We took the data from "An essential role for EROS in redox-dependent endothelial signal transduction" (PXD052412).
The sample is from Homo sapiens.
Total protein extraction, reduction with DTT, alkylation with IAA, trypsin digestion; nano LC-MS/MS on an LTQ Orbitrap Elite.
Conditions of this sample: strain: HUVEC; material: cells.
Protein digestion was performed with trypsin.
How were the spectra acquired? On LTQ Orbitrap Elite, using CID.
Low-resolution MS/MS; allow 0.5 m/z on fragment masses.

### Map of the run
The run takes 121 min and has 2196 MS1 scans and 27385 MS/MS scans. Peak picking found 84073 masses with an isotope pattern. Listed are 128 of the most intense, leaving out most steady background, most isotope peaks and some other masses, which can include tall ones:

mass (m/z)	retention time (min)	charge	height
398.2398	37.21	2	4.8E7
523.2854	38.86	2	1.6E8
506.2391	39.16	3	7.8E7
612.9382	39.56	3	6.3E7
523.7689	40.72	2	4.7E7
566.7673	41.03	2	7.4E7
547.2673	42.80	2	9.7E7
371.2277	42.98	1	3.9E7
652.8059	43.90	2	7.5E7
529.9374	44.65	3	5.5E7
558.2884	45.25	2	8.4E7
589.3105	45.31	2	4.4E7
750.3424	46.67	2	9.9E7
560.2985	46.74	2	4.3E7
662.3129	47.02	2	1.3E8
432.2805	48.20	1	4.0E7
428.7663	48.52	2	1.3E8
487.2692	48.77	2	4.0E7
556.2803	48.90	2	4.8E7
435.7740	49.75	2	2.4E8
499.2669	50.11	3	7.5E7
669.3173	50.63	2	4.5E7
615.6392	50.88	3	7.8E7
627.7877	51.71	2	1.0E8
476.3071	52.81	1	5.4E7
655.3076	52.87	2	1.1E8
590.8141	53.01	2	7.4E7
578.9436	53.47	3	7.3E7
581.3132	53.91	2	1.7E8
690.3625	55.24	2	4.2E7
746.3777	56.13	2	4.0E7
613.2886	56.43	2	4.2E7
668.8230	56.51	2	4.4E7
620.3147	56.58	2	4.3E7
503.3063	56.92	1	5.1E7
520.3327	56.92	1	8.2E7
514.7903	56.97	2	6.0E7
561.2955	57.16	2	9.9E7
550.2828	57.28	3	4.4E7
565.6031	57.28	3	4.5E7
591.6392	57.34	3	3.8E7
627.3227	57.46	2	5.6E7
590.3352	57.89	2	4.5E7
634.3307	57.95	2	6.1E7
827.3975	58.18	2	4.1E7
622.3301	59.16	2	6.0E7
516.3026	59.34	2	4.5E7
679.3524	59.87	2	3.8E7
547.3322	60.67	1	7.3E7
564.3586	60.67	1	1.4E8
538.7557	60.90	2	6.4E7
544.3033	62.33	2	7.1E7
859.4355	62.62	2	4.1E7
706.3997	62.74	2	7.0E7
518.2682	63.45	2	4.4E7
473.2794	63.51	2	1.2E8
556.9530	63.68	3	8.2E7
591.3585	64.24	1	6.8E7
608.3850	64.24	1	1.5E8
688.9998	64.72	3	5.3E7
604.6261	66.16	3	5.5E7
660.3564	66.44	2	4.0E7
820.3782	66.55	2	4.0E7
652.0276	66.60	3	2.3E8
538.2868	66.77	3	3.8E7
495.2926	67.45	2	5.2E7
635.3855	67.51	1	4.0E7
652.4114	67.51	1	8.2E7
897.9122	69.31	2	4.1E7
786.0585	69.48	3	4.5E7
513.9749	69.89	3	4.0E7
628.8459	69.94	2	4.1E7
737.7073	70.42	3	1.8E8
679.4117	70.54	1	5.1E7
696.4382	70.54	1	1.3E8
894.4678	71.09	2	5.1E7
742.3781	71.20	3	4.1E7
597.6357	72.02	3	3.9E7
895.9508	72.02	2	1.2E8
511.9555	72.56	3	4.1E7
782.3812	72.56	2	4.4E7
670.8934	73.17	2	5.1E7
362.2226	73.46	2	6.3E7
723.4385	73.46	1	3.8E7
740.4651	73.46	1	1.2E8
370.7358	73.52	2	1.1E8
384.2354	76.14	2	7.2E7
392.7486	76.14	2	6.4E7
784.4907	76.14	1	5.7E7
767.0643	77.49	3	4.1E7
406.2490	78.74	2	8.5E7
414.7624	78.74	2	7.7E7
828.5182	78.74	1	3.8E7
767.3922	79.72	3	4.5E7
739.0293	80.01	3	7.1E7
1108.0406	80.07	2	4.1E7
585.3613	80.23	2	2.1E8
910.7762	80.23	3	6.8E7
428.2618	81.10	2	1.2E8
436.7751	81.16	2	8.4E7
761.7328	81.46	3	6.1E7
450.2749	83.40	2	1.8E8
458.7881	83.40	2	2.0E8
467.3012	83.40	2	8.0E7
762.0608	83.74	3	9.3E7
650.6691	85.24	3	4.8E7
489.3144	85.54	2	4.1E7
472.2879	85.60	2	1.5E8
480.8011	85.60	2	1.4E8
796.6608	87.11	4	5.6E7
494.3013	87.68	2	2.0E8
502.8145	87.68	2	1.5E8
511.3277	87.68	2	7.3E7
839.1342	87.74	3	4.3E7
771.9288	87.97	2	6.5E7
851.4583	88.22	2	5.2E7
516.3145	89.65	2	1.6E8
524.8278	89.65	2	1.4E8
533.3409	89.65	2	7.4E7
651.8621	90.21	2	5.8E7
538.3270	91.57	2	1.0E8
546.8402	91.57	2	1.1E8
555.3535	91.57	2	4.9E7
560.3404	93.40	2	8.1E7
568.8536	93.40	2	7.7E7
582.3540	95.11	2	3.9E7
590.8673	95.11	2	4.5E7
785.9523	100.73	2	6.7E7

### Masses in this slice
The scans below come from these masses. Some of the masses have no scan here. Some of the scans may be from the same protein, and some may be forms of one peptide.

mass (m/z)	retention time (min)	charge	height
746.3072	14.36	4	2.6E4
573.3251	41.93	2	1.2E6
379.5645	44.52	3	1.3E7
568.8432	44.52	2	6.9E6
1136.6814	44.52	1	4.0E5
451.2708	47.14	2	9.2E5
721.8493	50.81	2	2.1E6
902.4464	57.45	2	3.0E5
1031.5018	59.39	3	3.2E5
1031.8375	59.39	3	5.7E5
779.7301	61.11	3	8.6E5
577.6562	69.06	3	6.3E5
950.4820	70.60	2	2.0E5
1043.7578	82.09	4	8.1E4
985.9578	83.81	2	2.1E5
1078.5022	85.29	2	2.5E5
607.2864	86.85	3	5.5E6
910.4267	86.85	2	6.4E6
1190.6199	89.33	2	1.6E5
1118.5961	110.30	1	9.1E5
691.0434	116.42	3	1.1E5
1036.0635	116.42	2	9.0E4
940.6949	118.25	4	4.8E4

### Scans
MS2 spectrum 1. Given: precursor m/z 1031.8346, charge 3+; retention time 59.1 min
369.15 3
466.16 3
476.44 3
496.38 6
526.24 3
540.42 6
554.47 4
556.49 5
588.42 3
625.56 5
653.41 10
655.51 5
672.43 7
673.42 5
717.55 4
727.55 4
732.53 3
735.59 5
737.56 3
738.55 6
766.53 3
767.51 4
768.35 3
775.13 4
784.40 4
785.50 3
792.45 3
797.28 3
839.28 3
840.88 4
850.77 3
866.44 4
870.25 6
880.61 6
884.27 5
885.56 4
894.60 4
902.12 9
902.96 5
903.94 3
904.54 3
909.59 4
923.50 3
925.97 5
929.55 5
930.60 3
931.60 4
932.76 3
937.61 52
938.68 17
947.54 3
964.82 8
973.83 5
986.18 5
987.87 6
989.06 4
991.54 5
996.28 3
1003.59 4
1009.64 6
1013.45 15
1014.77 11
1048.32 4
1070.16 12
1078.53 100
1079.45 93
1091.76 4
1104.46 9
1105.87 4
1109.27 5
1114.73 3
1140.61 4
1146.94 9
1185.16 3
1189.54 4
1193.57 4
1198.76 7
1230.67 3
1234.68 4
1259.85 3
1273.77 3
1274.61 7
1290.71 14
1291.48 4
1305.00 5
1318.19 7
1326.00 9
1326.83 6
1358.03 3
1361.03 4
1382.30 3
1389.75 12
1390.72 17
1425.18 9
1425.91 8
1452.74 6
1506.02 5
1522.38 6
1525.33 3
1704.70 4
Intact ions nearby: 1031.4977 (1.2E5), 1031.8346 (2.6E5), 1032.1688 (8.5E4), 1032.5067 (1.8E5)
Candidate sequences:
- SILKPSTPIPPQEGEEVGESSEEQDNAPK with an M+1 precursor, leaning
Explained peaks:
ion	m/z
y6	672.43
b7	727.55
b17++	902.12
b9	937.61
b9 M+1	938.68
y20++	1078.53
y10	1104.46
b22++	1146.94
b12	1259.85
y12	1290.71
y25++	1326.00
y13 or b26++	1389.75
b27++	1425.18
y16	1704.70

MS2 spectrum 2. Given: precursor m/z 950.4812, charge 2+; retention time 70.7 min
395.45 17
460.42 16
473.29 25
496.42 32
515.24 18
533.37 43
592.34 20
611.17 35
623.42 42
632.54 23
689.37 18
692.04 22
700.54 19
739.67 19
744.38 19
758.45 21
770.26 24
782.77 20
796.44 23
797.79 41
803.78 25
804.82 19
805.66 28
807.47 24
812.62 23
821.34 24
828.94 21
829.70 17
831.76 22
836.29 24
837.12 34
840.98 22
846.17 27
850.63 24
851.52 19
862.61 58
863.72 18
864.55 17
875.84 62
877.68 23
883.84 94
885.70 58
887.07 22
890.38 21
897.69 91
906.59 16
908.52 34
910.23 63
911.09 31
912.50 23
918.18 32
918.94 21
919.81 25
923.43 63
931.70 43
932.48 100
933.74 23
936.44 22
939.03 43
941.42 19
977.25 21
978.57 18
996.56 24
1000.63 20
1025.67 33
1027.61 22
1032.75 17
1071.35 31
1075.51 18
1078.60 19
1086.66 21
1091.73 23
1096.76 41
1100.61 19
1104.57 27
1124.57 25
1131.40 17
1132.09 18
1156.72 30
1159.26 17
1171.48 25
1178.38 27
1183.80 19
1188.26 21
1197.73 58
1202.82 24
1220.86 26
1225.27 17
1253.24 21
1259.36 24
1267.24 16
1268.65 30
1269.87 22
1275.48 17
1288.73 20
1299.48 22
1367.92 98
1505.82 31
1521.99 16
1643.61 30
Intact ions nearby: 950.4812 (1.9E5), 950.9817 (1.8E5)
Candidate sequences:
- LAPITSDPTEATAVGAVEAS, fairly confident
Explained peaks:
ion	m/z
b4	395.45
b5	496.42
y6	533.37
y7	632.54
b10	1025.67
b11-H2O	1078.60
b11	1096.76
b12	1197.73
y13	1202.82
b14	1367.92
y16	1505.82

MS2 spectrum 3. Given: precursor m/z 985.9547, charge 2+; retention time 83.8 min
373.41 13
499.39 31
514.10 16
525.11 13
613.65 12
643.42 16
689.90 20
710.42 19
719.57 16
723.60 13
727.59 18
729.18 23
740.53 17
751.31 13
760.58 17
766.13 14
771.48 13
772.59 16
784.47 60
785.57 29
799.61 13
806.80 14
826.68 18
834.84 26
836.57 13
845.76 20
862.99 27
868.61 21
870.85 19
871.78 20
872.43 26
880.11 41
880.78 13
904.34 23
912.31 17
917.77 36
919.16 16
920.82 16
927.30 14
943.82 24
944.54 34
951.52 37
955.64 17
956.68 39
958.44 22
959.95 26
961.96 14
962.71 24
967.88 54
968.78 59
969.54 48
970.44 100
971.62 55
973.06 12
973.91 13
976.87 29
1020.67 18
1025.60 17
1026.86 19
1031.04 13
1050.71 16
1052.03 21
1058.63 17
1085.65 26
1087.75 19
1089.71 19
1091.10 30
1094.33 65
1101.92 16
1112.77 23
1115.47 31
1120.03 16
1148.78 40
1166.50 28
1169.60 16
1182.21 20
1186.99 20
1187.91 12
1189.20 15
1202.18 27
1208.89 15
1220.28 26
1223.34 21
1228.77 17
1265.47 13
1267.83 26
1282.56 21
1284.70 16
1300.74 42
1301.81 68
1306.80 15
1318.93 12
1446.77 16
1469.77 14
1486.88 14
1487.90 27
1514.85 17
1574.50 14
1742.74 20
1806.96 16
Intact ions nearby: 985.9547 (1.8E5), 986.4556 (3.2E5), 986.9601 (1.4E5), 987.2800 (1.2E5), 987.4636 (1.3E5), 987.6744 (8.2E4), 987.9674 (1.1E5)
Candidate sequences:
- LVANSWNTDWGDNGFFK, confident
Explained peaks:
ion	m/z
a6	643.42
y6-NH3	710.42
y6	727.59
y7	784.47
b8-H2O	868.61
y15++	880.11
y8	970.44
y8 M+1	971.62
y9	1085.65
b10-H2O or y10-NH3	1169.60
y11	1300.74
y12-NH3	1469.77
y12	1486.88
b16-H2O	1806.96

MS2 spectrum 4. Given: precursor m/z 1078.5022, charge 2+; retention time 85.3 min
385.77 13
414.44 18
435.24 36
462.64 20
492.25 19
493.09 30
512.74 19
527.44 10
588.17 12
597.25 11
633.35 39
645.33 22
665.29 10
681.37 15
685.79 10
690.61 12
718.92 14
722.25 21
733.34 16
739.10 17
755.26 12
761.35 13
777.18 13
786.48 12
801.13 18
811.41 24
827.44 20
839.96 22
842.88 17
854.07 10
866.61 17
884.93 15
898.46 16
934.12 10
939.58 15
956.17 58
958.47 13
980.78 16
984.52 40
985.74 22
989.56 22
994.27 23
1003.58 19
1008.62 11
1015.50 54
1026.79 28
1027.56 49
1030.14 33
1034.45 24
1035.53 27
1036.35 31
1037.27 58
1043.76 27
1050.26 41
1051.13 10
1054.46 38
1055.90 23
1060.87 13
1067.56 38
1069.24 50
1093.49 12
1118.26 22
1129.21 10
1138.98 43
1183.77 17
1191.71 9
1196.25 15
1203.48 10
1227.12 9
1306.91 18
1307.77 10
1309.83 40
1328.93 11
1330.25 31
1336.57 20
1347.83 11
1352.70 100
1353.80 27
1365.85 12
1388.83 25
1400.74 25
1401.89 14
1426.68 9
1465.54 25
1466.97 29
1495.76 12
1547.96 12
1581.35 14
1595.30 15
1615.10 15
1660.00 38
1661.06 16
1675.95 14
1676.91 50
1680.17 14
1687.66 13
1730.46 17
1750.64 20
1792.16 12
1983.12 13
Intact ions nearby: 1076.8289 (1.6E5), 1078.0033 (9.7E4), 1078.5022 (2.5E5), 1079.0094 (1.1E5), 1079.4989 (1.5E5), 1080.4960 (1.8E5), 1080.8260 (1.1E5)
Candidate sequences: unidentified

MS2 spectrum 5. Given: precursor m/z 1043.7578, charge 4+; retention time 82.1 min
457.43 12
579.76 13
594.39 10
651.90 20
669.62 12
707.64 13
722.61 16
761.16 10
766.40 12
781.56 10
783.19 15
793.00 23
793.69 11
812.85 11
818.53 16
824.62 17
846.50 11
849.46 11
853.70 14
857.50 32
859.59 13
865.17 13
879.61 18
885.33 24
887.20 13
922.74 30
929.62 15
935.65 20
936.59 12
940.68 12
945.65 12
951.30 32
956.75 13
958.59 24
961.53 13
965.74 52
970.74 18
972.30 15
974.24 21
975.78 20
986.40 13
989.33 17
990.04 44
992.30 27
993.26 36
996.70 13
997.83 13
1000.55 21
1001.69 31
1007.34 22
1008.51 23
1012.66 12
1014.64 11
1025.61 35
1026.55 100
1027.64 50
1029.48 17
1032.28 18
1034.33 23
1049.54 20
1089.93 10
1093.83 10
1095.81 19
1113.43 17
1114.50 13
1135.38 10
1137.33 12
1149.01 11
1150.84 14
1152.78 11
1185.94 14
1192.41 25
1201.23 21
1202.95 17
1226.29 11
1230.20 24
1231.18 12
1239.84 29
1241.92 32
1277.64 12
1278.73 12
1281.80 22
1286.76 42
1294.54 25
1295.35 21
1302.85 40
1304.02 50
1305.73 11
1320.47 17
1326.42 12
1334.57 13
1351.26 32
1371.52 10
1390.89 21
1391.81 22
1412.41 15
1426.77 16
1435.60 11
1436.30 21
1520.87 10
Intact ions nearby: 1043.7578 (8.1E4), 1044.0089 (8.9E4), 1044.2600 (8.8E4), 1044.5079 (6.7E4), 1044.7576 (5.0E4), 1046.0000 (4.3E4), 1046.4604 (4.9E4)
Candidate sequences:
- NTVHDQEHIMEHLEGVIN(+0.98)KPEAEMSPQELQLHYFK, leaning
- NTVHDQEHIMEHLEGVINKPEAEMSPQELQLHYFK with an M+1 precursor, doubtful
Explained peaks for the leading candidate:
ion	m/z
y3	457.43
y4	594.39
b13++	793.00
b14++	857.50
b16++	935.65
b8	961.53
y25+++ or b26+++	990.04
b17++	992.30
b18++	1049.54
y18++	1095.81
b19++ or b29+++	1113.43
y21++	1230.20
y32+++	1286.76
y10	1302.85
b11	1334.57
y23++	1351.26
b25++	1435.60
y12	1520.87

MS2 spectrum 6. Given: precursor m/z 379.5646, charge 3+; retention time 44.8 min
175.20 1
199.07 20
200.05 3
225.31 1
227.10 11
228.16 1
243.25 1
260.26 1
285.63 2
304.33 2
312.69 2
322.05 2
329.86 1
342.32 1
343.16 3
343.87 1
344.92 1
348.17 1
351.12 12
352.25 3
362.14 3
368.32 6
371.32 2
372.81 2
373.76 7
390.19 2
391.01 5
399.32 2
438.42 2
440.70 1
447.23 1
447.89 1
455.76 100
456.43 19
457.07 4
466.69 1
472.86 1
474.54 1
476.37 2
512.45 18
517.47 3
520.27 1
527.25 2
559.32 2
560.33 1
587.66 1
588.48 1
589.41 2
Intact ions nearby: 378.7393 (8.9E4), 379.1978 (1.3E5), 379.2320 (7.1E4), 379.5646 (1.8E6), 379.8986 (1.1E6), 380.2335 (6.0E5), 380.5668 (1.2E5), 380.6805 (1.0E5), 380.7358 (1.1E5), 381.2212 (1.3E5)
Candidate sequences:
- LLLDIRHEK, fairly confident
Explained peaks:
ion	m/z
a2	199.07
b2	227.10
prec-H2O+++	373.76
y6++	399.32
y7++	455.76
y8++	512.45

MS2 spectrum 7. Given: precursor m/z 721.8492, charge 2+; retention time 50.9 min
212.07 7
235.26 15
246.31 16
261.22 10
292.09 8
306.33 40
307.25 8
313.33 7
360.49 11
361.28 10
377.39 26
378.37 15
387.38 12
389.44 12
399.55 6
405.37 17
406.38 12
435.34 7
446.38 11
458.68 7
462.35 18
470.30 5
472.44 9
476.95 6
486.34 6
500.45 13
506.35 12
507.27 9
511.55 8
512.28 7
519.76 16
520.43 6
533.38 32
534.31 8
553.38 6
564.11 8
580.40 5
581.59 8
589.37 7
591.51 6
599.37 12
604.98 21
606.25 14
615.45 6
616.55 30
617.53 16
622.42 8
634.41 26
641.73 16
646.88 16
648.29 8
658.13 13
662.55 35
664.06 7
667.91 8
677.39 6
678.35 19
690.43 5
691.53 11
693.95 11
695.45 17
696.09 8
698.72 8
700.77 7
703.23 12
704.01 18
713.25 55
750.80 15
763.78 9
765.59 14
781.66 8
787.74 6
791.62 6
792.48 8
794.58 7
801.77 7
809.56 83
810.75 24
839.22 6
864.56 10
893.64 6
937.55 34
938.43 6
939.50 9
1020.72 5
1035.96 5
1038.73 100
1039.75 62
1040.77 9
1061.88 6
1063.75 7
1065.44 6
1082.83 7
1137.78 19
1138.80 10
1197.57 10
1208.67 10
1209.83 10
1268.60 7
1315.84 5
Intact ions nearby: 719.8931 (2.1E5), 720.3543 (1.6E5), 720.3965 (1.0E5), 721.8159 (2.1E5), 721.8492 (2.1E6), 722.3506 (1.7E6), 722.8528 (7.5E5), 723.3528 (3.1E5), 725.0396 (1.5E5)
Candidate sequences:
- YAAVTQFEATDAR, confident
Explained peaks:
ion	m/z
b2	235.26
y2	246.31
b3	306.33
y3	361.28
a4	377.39
b4-H2O	387.38
b4	405.37
y4	462.35
b5	506.35
y5	533.38
y5 M+1	534.31
y11++	604.98
b6	634.41
y6	662.55
prec-H2O++	713.25
b7	781.66
y7-H2O	791.62
y7-NH3	792.48
y7	809.56
y7 M+1	810.75
b8-NH3	893.64
y8	937.55
y8 M+1	938.43
y9-H2O	1020.72
y9	1038.73
y9 M+1	1039.75
y10	1137.78
y10 M+1	1138.80
b11	1197.57
y11	1208.67
y11 M+1	1209.83
b12	1268.60

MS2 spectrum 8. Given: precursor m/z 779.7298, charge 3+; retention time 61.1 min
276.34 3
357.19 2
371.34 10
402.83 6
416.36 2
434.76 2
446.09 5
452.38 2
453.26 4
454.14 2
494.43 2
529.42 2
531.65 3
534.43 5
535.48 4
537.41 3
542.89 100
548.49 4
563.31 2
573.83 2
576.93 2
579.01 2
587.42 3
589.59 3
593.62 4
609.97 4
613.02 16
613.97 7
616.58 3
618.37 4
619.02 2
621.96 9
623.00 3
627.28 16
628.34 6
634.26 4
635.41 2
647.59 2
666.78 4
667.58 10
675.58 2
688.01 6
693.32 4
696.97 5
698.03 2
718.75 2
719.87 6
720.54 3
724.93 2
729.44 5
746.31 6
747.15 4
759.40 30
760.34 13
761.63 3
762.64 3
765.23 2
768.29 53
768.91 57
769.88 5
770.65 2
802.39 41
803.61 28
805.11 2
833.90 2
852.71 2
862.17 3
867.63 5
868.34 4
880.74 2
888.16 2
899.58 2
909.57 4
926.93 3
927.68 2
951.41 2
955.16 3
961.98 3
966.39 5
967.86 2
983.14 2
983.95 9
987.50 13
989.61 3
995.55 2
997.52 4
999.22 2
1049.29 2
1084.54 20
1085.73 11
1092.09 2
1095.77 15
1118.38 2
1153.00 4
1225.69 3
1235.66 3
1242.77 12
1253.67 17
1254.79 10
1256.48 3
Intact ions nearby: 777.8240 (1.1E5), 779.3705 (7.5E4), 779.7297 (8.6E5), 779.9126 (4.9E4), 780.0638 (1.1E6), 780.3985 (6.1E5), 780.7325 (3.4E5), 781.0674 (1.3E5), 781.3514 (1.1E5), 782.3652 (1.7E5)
Candidate sequences:
- KISSEAWPPVGTPPSSESEPVR, confident
Explained peaks:
ion	m/z
y3	371.34
b4	416.36
y10++	542.89
b11++	576.93
y5	587.42
y12-H2O++	613.02
y12++	621.96
b12++	627.28
b15++ or y15++	768.29
b7	802.39
b19++	983.95
y9	987.50
y10	1084.54
y10 M+1	1085.73
b10	1095.77
y12	1242.77
b12	1253.67
b12 M+1	1254.79

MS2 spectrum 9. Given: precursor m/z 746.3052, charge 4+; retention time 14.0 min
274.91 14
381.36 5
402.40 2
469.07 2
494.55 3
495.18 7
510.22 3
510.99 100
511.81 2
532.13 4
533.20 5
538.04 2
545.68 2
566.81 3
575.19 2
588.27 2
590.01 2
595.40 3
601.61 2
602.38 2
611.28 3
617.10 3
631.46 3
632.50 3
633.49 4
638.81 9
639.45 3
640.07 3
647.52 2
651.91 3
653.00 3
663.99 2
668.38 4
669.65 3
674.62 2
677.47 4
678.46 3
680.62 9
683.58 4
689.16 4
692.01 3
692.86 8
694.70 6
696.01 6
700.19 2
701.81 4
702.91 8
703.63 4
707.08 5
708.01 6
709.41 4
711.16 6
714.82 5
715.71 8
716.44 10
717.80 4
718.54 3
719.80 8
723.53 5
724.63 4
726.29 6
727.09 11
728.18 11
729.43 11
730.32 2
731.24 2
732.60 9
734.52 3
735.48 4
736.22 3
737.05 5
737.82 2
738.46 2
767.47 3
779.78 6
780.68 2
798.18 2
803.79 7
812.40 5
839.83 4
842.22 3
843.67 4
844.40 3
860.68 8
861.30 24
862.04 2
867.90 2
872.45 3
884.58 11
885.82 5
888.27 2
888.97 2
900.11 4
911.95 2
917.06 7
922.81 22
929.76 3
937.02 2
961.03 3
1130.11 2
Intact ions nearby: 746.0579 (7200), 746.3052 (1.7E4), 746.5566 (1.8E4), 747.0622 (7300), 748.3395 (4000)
Candidate sequences:
- TDN(+0.98)AGDQHGGGGGGGGGAGAAGGGGGGENYDDPHK, tentative
- TDNAGDQ(+0.98)HGGGGGGGGGAGAAGGGGGGENYDDPHK, doubtful
- TDNAGDQHGGGGGGGGGAGAAGGGGGGENYDDPHK with an M+1 precursor, doubtful
Explained peaks for the leading candidate:
ion	m/z
y3	381.36
b6	575.19
y5	611.28
y14++	680.62
y15++	715.71
y32+++	884.58
y33+++	922.81

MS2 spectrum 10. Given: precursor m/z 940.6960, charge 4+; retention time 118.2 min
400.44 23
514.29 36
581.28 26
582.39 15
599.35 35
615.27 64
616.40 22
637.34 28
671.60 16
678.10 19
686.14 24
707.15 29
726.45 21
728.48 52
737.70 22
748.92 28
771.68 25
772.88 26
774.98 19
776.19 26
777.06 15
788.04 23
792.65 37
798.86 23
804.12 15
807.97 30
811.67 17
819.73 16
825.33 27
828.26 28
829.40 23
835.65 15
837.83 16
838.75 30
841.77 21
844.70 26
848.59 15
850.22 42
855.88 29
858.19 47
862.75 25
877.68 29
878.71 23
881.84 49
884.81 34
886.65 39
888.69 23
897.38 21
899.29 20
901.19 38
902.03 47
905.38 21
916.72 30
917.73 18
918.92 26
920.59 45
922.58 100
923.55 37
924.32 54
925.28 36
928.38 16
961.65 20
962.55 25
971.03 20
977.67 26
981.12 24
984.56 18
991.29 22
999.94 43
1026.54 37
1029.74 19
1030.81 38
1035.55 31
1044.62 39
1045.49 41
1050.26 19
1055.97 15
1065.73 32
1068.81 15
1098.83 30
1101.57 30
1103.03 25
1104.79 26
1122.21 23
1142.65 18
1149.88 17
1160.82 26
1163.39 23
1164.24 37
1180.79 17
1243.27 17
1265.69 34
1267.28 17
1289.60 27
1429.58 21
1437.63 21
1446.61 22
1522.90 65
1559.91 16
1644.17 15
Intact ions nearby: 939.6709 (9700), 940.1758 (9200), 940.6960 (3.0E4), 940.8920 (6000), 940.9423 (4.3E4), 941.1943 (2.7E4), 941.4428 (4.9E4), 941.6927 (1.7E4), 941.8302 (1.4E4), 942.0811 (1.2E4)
Candidate sequences:
- GTPPDMPVFTEQMQIQQEQLDSVMDWLTNQPR, fairly confident
Explained peaks:
ion	m/z
y3	400.44
y4	514.29
b6	599.35
y5	615.27
y5 M+1	616.40
y6	728.48
y13++	788.04
b16++	901.19
y15++	916.72
b18++ or y8	1029.74
y17++	1044.62
y9-H2O	1142.65
b14	1559.91

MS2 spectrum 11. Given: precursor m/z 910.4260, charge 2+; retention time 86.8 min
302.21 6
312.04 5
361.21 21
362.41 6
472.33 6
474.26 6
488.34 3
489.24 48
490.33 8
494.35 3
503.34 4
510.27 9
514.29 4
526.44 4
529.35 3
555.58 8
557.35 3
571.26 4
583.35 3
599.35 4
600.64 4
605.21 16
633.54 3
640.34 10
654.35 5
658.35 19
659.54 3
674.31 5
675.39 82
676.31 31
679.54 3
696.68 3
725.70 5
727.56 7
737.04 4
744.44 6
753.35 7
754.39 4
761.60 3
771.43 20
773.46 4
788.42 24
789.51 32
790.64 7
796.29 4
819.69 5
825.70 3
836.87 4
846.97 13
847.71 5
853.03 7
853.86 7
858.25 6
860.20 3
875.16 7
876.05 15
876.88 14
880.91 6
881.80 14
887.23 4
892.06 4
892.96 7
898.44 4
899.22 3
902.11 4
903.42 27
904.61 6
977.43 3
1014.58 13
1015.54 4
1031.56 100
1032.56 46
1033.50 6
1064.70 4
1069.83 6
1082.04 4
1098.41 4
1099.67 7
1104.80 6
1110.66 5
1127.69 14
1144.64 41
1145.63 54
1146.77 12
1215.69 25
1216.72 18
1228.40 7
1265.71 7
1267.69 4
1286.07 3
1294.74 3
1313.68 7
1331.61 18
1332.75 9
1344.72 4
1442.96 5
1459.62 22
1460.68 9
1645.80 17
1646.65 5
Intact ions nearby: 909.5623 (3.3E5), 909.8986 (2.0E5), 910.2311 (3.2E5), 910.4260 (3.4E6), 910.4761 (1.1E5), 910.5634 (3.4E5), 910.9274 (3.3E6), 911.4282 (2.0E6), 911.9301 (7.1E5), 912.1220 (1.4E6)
Candidate sequences:
- MTDQEAIQDLWQWR, confident
Explained peaks:
ion	m/z
y2	361.21
y2 M+1	362.41
y3-NH3	472.33
y3	489.24
y3 M+1	490.33
b5	605.21
y4-NH3 or b6-H2O	658.35
y4	675.39
y11++	737.04
y5-NH3 or b7-H2O	771.43
y5	788.42
b7	789.51
b7 M+1	790.64
y6	903.42
y6 M+1	904.61
y7-NH3 or b9-H2O	1014.58
y7	1031.56
y8-NH3 or b10-H2O	1127.69
y8	1144.64
b10	1145.63
b10 M+1	1146.77
y9	1215.69
y9 M+1	1216.72
b11-H2O	1313.68
b11	1331.61
b11 M+1	1332.75
y10	1344.72
b12	1459.62
b12 M+1	1460.68
b13	1645.80
b13 M+1	1646.65

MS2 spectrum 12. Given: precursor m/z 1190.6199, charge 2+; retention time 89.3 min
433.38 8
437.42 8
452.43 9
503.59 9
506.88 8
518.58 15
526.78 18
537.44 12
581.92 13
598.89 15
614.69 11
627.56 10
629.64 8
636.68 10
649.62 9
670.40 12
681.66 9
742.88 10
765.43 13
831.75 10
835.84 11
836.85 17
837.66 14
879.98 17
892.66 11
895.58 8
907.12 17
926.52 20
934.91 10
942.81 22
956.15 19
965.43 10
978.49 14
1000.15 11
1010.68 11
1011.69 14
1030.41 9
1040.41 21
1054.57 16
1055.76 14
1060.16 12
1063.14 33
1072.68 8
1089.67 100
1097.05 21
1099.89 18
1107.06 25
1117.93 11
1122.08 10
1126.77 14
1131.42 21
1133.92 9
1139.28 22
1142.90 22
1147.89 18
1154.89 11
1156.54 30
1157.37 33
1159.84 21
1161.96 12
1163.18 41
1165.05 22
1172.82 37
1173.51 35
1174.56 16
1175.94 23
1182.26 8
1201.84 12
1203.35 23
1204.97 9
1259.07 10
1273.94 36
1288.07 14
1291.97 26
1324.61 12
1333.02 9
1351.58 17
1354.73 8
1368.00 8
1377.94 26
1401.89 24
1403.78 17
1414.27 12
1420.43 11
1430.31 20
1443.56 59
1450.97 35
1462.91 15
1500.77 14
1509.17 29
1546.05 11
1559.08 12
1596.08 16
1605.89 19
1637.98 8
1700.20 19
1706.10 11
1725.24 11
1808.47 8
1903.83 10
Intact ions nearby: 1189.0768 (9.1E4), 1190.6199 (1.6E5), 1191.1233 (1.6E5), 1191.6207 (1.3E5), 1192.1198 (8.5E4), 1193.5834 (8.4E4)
Candidate sequences:
- VISSVISVSMSSNPPTLYELEK, fairly confident
Explained peaks:
ion	m/z
y4	518.58
y5	681.66
y7	895.58
y9	1089.67
b12-H2O	1159.84
b13-H2O or y11-NH3	1273.94
b13	1291.97
y12	1377.94
y14	1596.08
b17	1700.20

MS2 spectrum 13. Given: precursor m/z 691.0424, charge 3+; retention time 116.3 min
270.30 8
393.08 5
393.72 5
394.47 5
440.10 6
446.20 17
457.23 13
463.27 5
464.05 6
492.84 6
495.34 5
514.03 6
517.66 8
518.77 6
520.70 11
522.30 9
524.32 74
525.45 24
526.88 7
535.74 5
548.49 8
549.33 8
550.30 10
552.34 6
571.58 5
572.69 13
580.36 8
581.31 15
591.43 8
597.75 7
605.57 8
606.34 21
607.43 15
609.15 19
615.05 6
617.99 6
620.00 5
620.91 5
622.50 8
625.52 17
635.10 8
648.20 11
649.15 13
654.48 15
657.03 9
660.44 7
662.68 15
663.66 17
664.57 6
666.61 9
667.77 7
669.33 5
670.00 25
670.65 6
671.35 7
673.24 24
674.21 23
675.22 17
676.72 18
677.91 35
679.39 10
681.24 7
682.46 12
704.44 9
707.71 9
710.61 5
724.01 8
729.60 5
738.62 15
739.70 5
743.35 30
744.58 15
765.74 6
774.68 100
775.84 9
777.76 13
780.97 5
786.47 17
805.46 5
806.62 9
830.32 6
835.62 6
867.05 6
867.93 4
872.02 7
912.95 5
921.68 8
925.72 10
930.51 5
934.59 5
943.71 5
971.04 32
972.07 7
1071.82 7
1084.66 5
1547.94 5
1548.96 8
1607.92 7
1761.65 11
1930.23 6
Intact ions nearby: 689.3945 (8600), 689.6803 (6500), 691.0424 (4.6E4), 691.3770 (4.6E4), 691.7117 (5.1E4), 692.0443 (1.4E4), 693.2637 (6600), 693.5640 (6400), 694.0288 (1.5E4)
Candidate sequences:
- MSVQPTVSLGGFEITPPVVL, fairly confident
Explained peaks:
ion	m/z
b4	446.20
y5	524.32
y5 M+1	525.45
y6	625.52
b14++	724.01
y7	738.62
y7 M+1	739.70
b7	743.35
b15++	774.68
b8	830.32
y16-H2O	1607.92

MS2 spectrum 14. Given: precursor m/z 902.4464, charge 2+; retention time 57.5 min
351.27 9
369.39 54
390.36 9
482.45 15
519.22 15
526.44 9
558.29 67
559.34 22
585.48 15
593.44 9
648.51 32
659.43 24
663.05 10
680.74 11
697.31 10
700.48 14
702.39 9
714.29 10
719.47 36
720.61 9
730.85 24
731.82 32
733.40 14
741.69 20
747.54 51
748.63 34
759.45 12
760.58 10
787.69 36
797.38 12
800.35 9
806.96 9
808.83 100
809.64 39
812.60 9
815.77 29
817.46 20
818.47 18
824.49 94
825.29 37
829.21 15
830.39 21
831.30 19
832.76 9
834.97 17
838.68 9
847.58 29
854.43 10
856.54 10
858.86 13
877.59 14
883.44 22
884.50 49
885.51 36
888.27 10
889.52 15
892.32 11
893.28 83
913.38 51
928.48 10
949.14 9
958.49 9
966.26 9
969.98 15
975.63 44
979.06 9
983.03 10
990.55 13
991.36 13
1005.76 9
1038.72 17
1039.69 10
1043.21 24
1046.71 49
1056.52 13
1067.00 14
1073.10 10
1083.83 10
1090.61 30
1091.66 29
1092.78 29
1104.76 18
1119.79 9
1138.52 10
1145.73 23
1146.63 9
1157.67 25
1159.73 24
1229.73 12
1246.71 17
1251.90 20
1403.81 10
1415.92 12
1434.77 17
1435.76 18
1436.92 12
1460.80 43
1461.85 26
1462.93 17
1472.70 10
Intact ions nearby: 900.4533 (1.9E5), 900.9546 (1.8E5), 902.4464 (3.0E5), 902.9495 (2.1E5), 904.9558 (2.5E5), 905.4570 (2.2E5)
Candidate sequences:
- QTLPEDNEEPPALPPR with an M+1 precursor, tentative
- Q(+0.98)TLPEDNEEPPALPPR, doubtful
Deamidation and a 13C precursor both add about 1 Da.
Explained peaks for the leading candidate:
ion	m/z
y3-H2O	351.27
y3	369.39
y4	482.45
y7	747.54
y14++	787.69
prec-H2O++	893.28
y9	1005.76
b9	1056.52
y10	1119.79
b13	1434.77
b13 M+1	1435.76
y13	1460.80
y13 M+1	1461.85

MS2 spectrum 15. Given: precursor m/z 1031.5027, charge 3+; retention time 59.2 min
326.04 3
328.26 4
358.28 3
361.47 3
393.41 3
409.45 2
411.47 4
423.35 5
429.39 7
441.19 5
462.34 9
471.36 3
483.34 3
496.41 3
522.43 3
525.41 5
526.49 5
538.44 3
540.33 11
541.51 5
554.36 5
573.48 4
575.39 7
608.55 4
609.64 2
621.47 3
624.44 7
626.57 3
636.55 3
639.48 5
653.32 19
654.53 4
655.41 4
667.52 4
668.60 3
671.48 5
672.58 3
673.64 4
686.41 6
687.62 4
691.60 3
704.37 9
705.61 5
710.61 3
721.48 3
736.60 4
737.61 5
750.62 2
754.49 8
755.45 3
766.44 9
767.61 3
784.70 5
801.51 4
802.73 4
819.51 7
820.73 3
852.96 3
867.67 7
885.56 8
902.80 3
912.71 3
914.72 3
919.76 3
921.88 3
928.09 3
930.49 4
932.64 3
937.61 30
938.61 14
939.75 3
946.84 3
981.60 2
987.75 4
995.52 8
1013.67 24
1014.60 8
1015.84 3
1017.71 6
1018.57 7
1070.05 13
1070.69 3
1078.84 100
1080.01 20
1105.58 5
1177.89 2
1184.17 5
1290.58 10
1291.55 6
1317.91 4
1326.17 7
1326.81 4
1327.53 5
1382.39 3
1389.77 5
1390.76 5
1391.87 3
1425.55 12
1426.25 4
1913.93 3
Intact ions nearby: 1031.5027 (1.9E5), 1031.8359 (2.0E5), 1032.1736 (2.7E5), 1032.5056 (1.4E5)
Candidate sequences:
- SILKPSTPIPPQEGEEVGESSEEQDNAPK, fairly confident
Explained peaks:
ion	m/z
y4	429.39
b6	626.57
y7	801.51
b9	937.61
b9 M+1	938.61
y18++	981.60
y20++	1078.84
y12	1290.58
y12 M+1	1291.55
y25++	1326.17
b27++	1425.55

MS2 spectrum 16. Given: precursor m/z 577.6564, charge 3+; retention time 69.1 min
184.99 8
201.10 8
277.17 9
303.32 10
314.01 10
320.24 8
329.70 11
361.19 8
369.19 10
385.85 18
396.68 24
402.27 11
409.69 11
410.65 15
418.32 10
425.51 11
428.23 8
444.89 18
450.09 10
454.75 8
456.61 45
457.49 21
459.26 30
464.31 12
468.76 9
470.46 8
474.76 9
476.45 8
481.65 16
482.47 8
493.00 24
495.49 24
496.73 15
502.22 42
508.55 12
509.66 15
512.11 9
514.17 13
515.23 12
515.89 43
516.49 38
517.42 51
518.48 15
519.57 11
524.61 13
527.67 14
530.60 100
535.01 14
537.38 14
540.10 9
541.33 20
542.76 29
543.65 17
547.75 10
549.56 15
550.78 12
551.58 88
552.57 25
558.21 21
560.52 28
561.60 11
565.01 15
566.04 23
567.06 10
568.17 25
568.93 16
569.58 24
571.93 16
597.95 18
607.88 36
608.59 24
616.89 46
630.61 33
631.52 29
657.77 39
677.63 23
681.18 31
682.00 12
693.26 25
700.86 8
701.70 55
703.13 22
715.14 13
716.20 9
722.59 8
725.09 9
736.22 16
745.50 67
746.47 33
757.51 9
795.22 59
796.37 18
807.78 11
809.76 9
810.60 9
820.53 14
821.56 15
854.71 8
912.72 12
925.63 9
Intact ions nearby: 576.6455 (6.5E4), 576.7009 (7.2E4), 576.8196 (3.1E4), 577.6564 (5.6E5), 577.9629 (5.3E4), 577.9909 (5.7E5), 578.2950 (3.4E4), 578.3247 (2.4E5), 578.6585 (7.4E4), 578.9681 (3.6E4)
Candidate sequences:
- LAAGHELQPLAIVDQR, leaning
- AEGKAGGAAGLFAKQVQK, doubtful
Different peptides fit this precursor.
Explained peaks for the leading candidate:
ion	m/z
y2	303.32
y3	418.32
y8++	456.61
b9++	459.26
b10++	515.89
y4	517.42
y4 M+1	518.48
b11++	551.58
b12++	607.88
y5	630.61
b13++	657.77
y6	701.70
b14++	715.14
y15++	809.76
b8	820.53

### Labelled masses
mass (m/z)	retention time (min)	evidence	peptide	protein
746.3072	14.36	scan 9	TDN(+0.98)AGDQHGGGGGGGGGAGAAGGGGGGENYDDPHK (modification uncertain)	HNRNPL
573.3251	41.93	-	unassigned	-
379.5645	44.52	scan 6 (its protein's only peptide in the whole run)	LLLDIRHEK	ZNF248 (rests on one peptide)
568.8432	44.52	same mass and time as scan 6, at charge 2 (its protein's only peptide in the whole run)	LLLDIRHEK	ZNF248 (rests on one peptide)
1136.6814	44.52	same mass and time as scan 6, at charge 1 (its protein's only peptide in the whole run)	LLLDIRHEK	ZNF248 (rests on one peptide)
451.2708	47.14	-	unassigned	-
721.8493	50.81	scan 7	YAAVTQFEATDAR	NPEPPS (or a close relative)
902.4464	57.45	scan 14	QTLPEDNEEPPALPPR with an M+1 precursor (only a guess)	HCLS1, if the peptide is right
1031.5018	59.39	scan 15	SILKPSTPIPPQEGEEVGESSEEQDNAPK	TJP2
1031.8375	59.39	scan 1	SILKPSTPIPPQEGEEVGESSEEQDNAPK with an M+1 precursor (uncertain)	TJP2, if the peptide is right
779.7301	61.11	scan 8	KISSEAWPPVGTPPSSESEPVR	HCLS1
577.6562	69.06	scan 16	LAAGHELQPLAIVDQR (uncertain)	GJA1, if the peptide is right
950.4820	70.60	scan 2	LAPITSDPTEATAVGAVEAS	PKM
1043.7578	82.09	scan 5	NTVHDQEHIMEHLEGVIN(+0.98)KPEAEMSPQELQLHYFK (modification uncertain)	MCFD2
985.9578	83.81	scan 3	LVANSWNTDWGDNGFFK	CTSB
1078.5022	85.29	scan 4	unassigned	-
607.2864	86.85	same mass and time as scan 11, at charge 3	MTDQEAIQDLWQWR	NPM1
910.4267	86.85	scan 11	MTDQEAIQDLWQWR	NPM1
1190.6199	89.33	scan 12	VISSVISVSMSSNPPTLYELEK	ADGRL4
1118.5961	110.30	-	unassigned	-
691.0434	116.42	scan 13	MSVQPTVSLGGFEITPPVVL	NPM1
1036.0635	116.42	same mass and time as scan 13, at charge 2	MSVQPTVSLGGFEITPPVVL	NPM1
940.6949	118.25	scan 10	GTPPDMPVFTEQMQIQQEQLDSVMDWLTNQPR	NCLN

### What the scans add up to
- Scans 11 and 13: 2 peptides of Nucleophosmin (NPM1, P06748). These scans cover residues 81-100 and 278-291 of its 294 residues.